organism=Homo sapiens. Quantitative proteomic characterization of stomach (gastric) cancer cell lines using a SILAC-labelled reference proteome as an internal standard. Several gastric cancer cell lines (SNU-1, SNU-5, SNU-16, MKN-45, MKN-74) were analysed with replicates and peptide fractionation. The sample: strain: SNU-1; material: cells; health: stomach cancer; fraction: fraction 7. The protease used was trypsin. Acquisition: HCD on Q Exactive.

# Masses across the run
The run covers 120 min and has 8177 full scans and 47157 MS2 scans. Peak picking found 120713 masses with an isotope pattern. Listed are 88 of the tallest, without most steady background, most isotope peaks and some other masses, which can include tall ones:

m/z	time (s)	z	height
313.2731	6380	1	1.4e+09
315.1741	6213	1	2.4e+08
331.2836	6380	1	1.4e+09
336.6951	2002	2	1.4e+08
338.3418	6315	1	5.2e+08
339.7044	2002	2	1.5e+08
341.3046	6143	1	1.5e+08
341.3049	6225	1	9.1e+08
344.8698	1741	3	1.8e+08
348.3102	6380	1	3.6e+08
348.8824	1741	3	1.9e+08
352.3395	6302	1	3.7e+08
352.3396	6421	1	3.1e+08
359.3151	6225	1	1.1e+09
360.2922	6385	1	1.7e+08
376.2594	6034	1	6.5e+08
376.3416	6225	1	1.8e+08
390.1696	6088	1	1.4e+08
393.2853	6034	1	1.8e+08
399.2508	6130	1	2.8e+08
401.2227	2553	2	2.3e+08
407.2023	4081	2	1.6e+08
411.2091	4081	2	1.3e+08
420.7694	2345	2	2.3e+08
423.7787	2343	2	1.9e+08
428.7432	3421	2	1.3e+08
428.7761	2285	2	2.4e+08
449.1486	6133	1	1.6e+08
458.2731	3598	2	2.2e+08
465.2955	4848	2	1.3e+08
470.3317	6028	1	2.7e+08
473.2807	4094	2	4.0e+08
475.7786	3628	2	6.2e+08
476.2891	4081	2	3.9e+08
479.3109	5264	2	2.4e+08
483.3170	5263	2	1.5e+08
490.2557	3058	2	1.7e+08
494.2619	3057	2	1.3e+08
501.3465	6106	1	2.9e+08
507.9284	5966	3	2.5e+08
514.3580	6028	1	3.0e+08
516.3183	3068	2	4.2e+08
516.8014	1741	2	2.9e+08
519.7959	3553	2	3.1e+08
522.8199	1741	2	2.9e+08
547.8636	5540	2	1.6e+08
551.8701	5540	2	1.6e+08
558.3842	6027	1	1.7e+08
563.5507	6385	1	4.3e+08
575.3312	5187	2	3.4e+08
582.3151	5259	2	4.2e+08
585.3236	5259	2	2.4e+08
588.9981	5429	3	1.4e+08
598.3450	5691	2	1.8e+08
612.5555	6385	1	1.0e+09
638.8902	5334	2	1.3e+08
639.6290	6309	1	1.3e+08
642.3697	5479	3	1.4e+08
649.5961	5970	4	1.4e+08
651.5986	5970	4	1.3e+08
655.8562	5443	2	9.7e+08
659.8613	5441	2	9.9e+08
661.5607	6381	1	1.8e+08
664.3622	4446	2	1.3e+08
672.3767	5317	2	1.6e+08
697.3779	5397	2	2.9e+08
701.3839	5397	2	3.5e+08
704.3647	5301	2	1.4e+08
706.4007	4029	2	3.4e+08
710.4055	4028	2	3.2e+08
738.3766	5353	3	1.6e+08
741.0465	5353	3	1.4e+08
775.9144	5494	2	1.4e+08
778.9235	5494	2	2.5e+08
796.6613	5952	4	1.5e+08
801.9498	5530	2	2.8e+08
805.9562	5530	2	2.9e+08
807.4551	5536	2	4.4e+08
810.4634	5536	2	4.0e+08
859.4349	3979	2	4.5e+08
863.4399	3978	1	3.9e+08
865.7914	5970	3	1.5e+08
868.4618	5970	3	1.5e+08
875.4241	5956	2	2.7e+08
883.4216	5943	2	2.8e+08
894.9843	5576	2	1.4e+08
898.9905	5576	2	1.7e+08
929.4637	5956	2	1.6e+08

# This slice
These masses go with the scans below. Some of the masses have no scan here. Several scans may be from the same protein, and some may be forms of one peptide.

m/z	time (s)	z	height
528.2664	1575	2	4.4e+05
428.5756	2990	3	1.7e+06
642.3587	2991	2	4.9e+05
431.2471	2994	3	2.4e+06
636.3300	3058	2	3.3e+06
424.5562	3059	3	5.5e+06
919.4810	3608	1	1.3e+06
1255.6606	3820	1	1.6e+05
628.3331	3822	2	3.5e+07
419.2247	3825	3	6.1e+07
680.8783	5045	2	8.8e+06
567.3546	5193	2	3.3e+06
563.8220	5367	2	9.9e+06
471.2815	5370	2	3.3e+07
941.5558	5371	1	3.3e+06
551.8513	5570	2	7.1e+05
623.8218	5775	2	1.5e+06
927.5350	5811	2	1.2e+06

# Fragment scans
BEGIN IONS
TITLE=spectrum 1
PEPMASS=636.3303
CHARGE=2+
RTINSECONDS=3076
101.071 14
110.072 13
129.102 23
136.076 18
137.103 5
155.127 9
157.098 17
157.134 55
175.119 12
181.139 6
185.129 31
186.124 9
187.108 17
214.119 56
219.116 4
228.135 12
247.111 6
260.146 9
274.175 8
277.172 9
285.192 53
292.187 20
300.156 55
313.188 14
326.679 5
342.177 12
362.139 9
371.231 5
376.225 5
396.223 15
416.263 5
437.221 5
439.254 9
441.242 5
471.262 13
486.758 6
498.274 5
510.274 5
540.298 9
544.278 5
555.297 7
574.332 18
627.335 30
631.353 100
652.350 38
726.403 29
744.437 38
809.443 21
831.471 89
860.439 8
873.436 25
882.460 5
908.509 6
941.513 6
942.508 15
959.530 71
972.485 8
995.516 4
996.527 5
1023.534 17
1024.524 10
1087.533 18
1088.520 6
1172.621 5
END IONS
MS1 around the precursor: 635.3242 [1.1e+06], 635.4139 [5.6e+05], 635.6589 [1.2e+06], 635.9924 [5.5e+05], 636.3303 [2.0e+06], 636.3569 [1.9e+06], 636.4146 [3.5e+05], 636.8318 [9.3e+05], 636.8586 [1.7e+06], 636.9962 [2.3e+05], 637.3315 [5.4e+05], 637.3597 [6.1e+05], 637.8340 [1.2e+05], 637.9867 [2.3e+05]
Proposed peptide: ALDVM[+15.9949]VSTFHK[+8.0142]
Conf.: very strong, 99%
Protein: Protein S100-A4 (S100A4, P26447)
Fragment assignments:
- 300.156: b3
- 157.134: a2
- 185.129: b2
- 627.335: y5
- 726.403: y6
- 873.436: y7
- 809.443: y7-64
- 292.187: y2
- 1087.533: y9
- 1023.534: y9-64
- 110.072: imm(H)
- 439.254: y3
- 362.139: internal DVM[+15.9949]
- 155.127: y1
- 540.298: y4
- 274.175: y2-18
- 486.758: y8^2
- 908.509: y8-64
- 437.221: y7^2

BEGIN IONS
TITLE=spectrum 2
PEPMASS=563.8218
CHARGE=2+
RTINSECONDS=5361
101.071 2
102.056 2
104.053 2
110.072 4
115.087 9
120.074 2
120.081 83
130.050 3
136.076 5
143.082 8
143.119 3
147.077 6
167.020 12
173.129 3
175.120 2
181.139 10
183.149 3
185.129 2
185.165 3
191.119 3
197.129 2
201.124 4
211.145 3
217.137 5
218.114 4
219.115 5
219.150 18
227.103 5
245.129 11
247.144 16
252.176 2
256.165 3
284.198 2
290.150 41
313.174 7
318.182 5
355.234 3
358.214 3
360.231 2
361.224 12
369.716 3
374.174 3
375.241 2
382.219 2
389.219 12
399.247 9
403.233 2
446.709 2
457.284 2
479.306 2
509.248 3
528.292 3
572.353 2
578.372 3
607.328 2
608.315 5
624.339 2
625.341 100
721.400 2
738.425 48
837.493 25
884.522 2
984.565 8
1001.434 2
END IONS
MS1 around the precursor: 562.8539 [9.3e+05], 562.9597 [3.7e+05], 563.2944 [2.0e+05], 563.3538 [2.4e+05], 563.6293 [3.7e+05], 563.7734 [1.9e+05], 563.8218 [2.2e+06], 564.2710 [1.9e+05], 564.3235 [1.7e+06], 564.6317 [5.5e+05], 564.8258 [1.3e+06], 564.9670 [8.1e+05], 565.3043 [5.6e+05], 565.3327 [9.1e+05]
Proposed peptide: AAFVLPEFAR[+6.0201]
Conf.: very strong, 99%
Protein: Spermidine synthase (SRM, P19623)
Fragment assignments:
- 625.341: y5
- 120.081: imm(F)
- 738.425: y6
- 290.150: b3
- 837.493: y7
- 219.150: internal FV-28
- 247.144: internal FV
- 389.219: b4
- 361.224: a4
- 181.139: y1
- 115.087: a2
- 399.247: y3
- 984.565: y8
- 143.082: b2
- 313.174: y5^2
- 608.315: y5-17
- 227.103: internal PE
- 318.182: internal AFV
- 369.716: y6^2
- 211.145: internal LP
- 183.149: internal LP-28
- 528.292: y4
- 374.174: internal PEF
- 382.219: y3-17
- 457.284: internal FVLP
- 607.328: y5-18
- 721.400: y6-17
- 360.231: internal FVL
- 102.056: imm(E)
- 252.176: y2

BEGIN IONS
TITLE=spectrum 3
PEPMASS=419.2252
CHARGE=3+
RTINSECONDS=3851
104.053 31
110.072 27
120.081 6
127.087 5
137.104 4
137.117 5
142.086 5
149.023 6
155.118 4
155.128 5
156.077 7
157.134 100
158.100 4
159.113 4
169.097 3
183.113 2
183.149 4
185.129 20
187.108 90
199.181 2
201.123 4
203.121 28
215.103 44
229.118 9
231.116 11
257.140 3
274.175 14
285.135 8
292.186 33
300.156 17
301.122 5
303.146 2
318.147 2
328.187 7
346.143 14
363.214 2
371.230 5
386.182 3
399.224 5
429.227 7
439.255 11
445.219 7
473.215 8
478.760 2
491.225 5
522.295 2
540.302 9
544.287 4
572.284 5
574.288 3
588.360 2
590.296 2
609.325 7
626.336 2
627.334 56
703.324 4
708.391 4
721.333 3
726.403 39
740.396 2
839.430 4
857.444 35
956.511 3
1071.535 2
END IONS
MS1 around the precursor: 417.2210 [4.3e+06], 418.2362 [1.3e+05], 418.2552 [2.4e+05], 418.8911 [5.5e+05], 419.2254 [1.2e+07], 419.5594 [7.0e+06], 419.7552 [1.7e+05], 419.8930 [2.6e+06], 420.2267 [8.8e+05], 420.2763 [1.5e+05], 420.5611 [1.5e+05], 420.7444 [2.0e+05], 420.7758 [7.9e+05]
Compared with scan 1, the neutral mass is about 15.99 Da lighter. Recurring here: scan 1's b2, b3, y1, y2, y3, y4, y5 and y6. Moved by the same mass, divided by the ion's charge: scan 1's y7 to 857.444, y7^2 to 429.227, y8^2 to 478.760, y9 to 1071.535.
Proposed peptide: ALDVMVSTFHK[+8.0142]
Conf.: very strong, 99%
Protein: Protein S100-A4 (S100A4, P26447)
Fragment assignments:
- 157.134: a2
- 187.108: internal VS
- 627.334: y5
- 215.103: internal DV
- 726.403: y6
- 857.444: y7
- 292.186: y2
- 104.053: imm(M)
- 203.121: internal VM-28
- 110.072: imm(H)
- 185.129: b2
- 300.156: b3
- 274.175: y2-18
- 346.143: internal DVM
- 231.116: internal VM
- 439.255: y3
- 540.302: y4
- 229.118: internal LD
- 473.215: internal STFH
- 285.135: internal FH
- 328.187: internal LDV
- 429.227: y7^2
- 609.325: y5-18
- 120.081: imm(F)
- 155.128: y1
- 399.224: b4
- 137.117: y1-18
- 371.230: a4
- 708.391: y6-18
- 159.113: internal VS-28
- 201.123: internal LD-28
- 839.430: y7-18
- 169.097: internal VS-18
- 386.182: internal TFH
- 257.140: internal FH-28
- 956.511: y8
- 318.147: internal MVS
- 1071.535: y9
- 478.760: y8^2
- 522.295: y4-18

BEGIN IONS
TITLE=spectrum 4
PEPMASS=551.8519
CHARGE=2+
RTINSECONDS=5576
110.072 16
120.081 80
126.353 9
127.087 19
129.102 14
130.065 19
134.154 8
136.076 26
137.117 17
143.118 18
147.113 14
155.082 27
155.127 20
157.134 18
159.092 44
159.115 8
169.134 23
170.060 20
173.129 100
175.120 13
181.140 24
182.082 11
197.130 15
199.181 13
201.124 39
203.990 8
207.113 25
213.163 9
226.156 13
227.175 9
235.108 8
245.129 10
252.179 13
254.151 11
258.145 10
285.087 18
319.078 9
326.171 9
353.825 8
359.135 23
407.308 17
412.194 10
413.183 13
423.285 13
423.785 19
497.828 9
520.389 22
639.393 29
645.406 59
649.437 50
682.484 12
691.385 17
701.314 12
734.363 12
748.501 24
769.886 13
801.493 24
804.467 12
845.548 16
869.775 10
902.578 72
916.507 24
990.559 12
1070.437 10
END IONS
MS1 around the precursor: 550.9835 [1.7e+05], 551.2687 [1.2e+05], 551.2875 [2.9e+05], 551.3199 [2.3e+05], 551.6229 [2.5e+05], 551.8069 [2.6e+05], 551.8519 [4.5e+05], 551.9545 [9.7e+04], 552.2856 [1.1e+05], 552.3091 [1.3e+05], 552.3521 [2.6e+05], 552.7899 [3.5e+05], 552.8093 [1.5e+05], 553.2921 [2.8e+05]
Proposed peptide: SLGPVELLLR[+6.0201]
Conf.: very strong, 99%
Protein: Serine/threonine-protein kinase N1 (PKN1, Q16512)
Fragment assignments:
- 173.129: a2
- 902.578: y8
- 649.437: y5
- 201.124: b2
- 181.140: y1
- 748.501: y6
- 520.389: y4
- 407.308: y3
- 845.548: y7
- 423.285: y7^2
- 254.151: internal GPV
- 258.145: b3
- 326.171: internal PVE

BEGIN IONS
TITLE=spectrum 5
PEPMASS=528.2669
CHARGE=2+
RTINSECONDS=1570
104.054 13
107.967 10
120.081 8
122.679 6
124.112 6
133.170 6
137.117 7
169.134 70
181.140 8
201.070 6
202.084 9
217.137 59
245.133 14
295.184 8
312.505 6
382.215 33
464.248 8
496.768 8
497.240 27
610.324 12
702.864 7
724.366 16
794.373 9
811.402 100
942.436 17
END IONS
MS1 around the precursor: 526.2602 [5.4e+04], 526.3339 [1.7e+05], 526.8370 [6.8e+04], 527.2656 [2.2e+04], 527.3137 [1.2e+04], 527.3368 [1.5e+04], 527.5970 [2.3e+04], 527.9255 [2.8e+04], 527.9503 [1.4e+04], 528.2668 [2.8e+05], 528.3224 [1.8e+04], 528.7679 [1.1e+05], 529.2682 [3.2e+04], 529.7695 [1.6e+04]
Proposed peptide: LMSNLDSNR[+6.0201]
Conf.: very strong, 99%
Protein: Protein S100-A4 (S100A4, P26447)
Fragment assignments:
- 811.402: y7
- 217.137: a2
- 382.215: y3
- 497.240: y4
- 942.436: y8
- 724.366: y6
- 245.133: b2
- 104.054: imm(M)
- 610.324: y5
- 202.084: internal SN
- 794.373: y7-17
- 181.140: y1
- 295.184: y2

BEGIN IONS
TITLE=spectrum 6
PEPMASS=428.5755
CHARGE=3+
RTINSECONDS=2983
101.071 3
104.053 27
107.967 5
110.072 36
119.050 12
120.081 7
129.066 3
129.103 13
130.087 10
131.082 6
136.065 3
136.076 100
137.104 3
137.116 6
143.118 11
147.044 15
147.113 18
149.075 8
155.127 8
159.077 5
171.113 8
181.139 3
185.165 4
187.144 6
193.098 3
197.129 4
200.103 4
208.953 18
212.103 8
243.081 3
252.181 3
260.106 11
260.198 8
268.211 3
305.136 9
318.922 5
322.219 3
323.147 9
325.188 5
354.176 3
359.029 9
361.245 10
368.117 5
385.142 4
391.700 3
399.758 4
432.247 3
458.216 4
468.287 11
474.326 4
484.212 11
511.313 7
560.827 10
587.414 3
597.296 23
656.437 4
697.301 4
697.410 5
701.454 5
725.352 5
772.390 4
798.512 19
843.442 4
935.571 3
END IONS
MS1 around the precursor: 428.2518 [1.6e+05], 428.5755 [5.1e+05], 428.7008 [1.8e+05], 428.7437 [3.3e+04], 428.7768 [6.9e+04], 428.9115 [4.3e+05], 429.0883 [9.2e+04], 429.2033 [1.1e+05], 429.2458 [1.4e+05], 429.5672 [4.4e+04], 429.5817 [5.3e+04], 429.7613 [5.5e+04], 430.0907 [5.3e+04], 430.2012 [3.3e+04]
Proposed peptide: YGQHPNIITLK
Conf.: very strong, 99%
Protein: Ribosomal protein S6 kinase alpha-1 (RPS6KA1, Q15418) (or a close relative)
Fragment assignments:
- 136.076: imm(Y)
- 110.072: imm(H)
- 798.512: y7
- 147.113: y1
- 129.103: y1-18
- 468.287: y8^2
- 130.087: y1-17
- 361.245: y3
- 560.827: y10^2
- 323.147: internal GQH
- 260.198: y2
- 212.103: internal PN
- 325.188: internal PNI
- 701.454: y6
- 697.301: b6
- 474.326: y4
- 399.758: y7^2
- 587.414: y5
- 935.571: y8
- 101.071: imm(Q)
- 193.098: a2

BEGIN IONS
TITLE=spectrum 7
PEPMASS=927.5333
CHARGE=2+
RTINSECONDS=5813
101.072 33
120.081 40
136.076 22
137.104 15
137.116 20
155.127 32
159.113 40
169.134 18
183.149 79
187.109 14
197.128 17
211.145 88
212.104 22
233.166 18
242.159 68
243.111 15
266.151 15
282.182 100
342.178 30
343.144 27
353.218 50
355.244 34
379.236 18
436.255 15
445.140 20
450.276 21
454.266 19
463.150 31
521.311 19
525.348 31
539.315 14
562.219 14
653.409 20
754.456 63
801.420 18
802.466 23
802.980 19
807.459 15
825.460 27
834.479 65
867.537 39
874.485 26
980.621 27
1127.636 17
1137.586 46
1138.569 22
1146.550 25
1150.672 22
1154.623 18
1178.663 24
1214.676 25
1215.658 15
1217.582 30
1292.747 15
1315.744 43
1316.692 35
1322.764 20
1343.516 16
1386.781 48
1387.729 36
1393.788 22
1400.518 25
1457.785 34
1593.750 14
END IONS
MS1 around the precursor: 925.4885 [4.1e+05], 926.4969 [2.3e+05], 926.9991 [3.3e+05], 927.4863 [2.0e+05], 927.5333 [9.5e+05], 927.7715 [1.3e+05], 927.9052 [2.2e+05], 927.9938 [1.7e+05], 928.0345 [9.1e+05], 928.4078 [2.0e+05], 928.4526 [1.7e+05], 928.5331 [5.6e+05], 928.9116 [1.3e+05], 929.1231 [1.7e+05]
Proposed peptide: SVPLAATSM[+15.9949]LITQGLISK[+8.0142]
Conf.: very strong, 99%
Protein: OCIA domain-containing protein 1 (OCIAD1, Q9NX40)
Fragment assignments:
- 282.182: internal PLA
- 242.159: y2
- 834.479: y16^2
- 754.456: y7
- 353.218: internal PLAA
- 1386.781: y13
- 1315.744: y12
- 159.113: a2
- 867.537: y8
- 355.244: y3
- 101.072: imm(Q)
- 155.127: y1
- 525.348: y5
- 980.621: y9
- 825.460: y16-18^2
- 1214.676: y11
- 450.276: b5-18
- 653.409: y6
- 137.116: y1-18
- 521.311: b6-18
- 454.266: internal PLAAT
- 379.236: b4-18
- 266.151: b3-18
- 187.109: b2
- 539.315: b6

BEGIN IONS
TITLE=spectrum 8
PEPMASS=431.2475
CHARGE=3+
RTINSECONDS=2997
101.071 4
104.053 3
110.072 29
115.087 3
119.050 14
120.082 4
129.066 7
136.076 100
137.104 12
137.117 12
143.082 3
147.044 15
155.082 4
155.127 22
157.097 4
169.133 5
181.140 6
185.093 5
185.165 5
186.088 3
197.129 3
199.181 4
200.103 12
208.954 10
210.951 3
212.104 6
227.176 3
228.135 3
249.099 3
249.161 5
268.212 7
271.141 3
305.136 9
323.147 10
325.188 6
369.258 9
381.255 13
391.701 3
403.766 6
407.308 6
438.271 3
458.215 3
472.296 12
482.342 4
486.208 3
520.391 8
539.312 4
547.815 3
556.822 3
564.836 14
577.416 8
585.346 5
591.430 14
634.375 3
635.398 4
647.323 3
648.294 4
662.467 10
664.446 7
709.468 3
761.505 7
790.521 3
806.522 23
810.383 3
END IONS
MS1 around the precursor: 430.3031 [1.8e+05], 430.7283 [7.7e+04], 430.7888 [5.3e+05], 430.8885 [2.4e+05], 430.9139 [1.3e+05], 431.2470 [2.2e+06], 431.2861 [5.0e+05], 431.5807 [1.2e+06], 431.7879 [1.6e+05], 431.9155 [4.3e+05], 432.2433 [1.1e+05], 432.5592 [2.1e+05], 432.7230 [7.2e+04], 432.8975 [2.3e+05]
Relative to scan 6, this peptide measures about 8.02 Da heavier. Moved by the same mass: scan 6's y1 to 155.127, y2 to 268.212, y3 to 369.258, y4 to 482.342, y6 to 709.468.
Proposed peptide: YGQHPNIITLK[+8.0142]
Conf.: very strong, 99%
Protein: Ribosomal protein S6 kinase alpha-1 (RPS6KA1, Q15418) (or a close relative)
Fragment assignments:
- 136.076: imm(Y)
- 110.072: imm(H)
- 806.522: y7
- 155.127: y1
- 564.836: y10^2
- 137.117: y1-18
- 472.296: y8^2
- 323.147: internal GQH
- 369.258: y3
- 577.416: y5-18
- 268.212: y2
- 325.188: internal PNI
- 403.766: y7^2
- 212.104: internal PN
- 101.071: imm(Q)
- 482.342: y4
- 199.181: internal II-28
- 438.271: internal PNII
- 709.468: y6
- 228.135: internal NI
- 810.383: b7
- 458.215: a4
- 486.208: b4
- 186.088: internal GQ
- 227.176: internal II

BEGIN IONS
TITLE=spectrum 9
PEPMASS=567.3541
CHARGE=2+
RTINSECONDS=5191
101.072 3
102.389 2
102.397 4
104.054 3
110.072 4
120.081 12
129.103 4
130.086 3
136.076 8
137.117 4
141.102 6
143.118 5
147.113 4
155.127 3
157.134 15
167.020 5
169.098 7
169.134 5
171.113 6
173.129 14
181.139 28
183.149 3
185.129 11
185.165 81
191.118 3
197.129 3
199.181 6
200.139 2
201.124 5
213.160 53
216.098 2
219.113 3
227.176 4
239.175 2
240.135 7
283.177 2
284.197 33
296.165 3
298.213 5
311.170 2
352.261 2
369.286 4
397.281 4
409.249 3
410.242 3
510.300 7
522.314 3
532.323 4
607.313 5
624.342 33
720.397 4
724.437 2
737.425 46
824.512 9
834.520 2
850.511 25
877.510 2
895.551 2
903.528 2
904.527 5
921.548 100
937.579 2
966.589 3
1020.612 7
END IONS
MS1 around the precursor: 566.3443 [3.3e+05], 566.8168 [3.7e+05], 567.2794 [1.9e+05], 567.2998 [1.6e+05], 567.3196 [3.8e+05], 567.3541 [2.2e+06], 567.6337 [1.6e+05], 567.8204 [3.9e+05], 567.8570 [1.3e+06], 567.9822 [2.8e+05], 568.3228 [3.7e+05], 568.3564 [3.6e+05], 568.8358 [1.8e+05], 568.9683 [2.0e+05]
Proposed peptide: LVALLNTLDR[+6.0201]
Conf.: very strong, 99%
Protein: Serine/threonine-protein phosphatase 2A activator (PTPA, Q15257)
Fragment assignments:
- 921.548: y8
- 185.165: a2
- 213.160: b2
- 737.425: y6
- 284.197: b3
- 624.342: y5
- 181.139: y1
- 850.511: y7
- 157.134: internal AL-28
- 185.129: internal AL
- 1020.612: y9
- 510.300: y4
- 199.181: internal LL-28
- 171.113: internal VA
- 607.313: y5-17
- 904.527: y8-17
- 298.213: internal ALL
- 143.118: internal VA-28
- 227.176: internal LL
- 397.281: b4
- 720.397: y6-17
- 369.286: a4
- 409.249: y3
- 296.165: y2
- 216.098: internal NT
- 903.528: y8-18

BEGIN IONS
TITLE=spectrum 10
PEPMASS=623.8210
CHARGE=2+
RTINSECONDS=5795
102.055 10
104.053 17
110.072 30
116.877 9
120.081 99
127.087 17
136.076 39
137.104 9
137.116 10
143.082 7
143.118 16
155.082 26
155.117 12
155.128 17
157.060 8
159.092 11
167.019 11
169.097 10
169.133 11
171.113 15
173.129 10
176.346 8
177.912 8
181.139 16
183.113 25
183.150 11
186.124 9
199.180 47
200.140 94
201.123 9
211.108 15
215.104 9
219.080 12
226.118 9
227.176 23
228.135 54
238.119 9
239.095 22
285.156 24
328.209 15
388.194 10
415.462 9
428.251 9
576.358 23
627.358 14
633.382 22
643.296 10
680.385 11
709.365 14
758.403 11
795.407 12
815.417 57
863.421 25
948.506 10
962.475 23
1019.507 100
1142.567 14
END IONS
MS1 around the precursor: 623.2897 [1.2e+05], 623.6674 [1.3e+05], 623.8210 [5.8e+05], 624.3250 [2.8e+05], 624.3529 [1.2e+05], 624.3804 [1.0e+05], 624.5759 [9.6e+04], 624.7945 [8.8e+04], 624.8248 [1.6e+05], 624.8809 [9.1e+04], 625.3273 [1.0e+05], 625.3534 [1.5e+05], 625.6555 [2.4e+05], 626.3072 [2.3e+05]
Proposed peptide: NLGFGMGIEFR[+6.0201]
Conf.: very strong, 99%
Protein: FACT complex subunit SPT16 (SUPT16H, Q9Y5B9)
Fragment assignments:
- 1019.507: y9
- 120.081: imm(F)
- 200.140: a2
- 815.417: y7
- 228.135: b2
- 285.156: b3
- 962.475: y8
- 104.053: imm(M)
- 143.118: internal LG-28
- 181.139: y1
- 211.108: b2-17
- 171.113: internal LG
- 328.209: y2
- 627.358: y5
- 758.403: y6
- 102.055: imm(E)

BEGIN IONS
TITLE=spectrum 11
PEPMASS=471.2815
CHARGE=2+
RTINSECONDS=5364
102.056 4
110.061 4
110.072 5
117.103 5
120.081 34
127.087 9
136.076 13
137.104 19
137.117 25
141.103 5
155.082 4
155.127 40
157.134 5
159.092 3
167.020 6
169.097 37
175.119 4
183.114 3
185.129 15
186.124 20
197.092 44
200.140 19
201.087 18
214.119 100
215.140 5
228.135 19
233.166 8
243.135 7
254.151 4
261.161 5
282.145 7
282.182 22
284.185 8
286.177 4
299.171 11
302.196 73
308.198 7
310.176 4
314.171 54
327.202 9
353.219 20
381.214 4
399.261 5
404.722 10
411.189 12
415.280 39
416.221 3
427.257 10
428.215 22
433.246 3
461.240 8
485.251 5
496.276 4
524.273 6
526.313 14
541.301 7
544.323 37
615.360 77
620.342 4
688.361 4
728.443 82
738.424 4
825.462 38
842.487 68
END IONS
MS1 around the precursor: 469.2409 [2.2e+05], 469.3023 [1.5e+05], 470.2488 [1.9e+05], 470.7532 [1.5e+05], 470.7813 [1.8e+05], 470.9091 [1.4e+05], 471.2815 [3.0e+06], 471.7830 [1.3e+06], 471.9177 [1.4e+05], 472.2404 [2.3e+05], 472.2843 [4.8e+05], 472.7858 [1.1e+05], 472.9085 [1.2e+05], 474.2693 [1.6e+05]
Proposed peptide: VNLAELFK[+8.0142]
Conf.: very strong, 99%
Protein: Peroxiredoxin-5, mitochondrial (PRDX5, P30044)
Fragment assignments:
- 214.119: b2
- 728.443: y6
- 615.360: y5
- 302.196: y2
- 842.487: y7
- 314.171: internal LAE
- 197.092: b2-17
- 155.127: y1
- 415.280: y3
- 825.462: y7-17
- 544.323: y4
- 120.081: imm(F)
- 137.117: y1-18
- 428.215: internal NLAE
- 186.124: a2
- 228.135: internal NL
- 200.140: internal NL-28
- 201.087: internal AE
- 185.129: internal LA
- 526.313: y4-18
- 299.171: internal NLA
- 427.257: internal LAEL
- 327.202: b3
- 233.166: internal LF-28
- 461.240: internal AELF
- 284.185: y2-18
- 243.135: internal EL
- 157.134: internal LA-28
- 261.161: internal LF
- 215.140: internal EL-28
- 381.214: b4-17
- 102.056: imm(E)
- 310.176: b3-17

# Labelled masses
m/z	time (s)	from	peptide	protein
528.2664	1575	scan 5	LMSNLDSNR[+6.0201]	S100A4
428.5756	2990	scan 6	YGQHPNIITLK	RPS6KA1 (or a close relative)
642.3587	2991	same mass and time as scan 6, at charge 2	YGQHPNIITLK	RPS6KA1 (or a close relative)
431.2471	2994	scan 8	YGQHPNIITLK[+8.0142]	RPS6KA1 (or a close relative)
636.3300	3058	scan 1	ALDVM[+15.9949]VSTFHK[+8.0142]	S100A4
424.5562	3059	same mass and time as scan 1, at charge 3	ALDVM[+15.9949]VSTFHK[+8.0142]	S100A4
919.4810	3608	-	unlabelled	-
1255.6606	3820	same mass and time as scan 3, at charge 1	ALDVMVSTFHK[+8.0142]	S100A4
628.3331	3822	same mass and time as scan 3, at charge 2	ALDVMVSTFHK[+8.0142]	S100A4
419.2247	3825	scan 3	ALDVMVSTFHK[+8.0142]	S100A4
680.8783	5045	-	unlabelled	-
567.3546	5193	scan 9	LVALLNTLDR[+6.0201]	PTPA
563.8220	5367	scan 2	AAFVLPEFAR[+6.0201]	SRM
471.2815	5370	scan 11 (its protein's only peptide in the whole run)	VNLAELFK[+8.0142]	PRDX5 (rests on one peptide)
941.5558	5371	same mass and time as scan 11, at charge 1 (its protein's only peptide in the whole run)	VNLAELFK[+8.0142]	PRDX5 (rests on one peptide)
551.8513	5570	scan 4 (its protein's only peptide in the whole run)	SLGPVELLLR[+6.0201]	PKN1 (rests on one peptide)
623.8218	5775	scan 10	NLGFGMGIEFR[+6.0201]	SUPT16H
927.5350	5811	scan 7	SVPLAATSM[+15.9949]LITQGLISK[+8.0142]	OCIAD1

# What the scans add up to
- Scans 1, 3 and 5: 2 peptides of Protein S100-A4 (S100A4, P26447). These scans cover residues 8-18 and 58-66 of its 101 residues.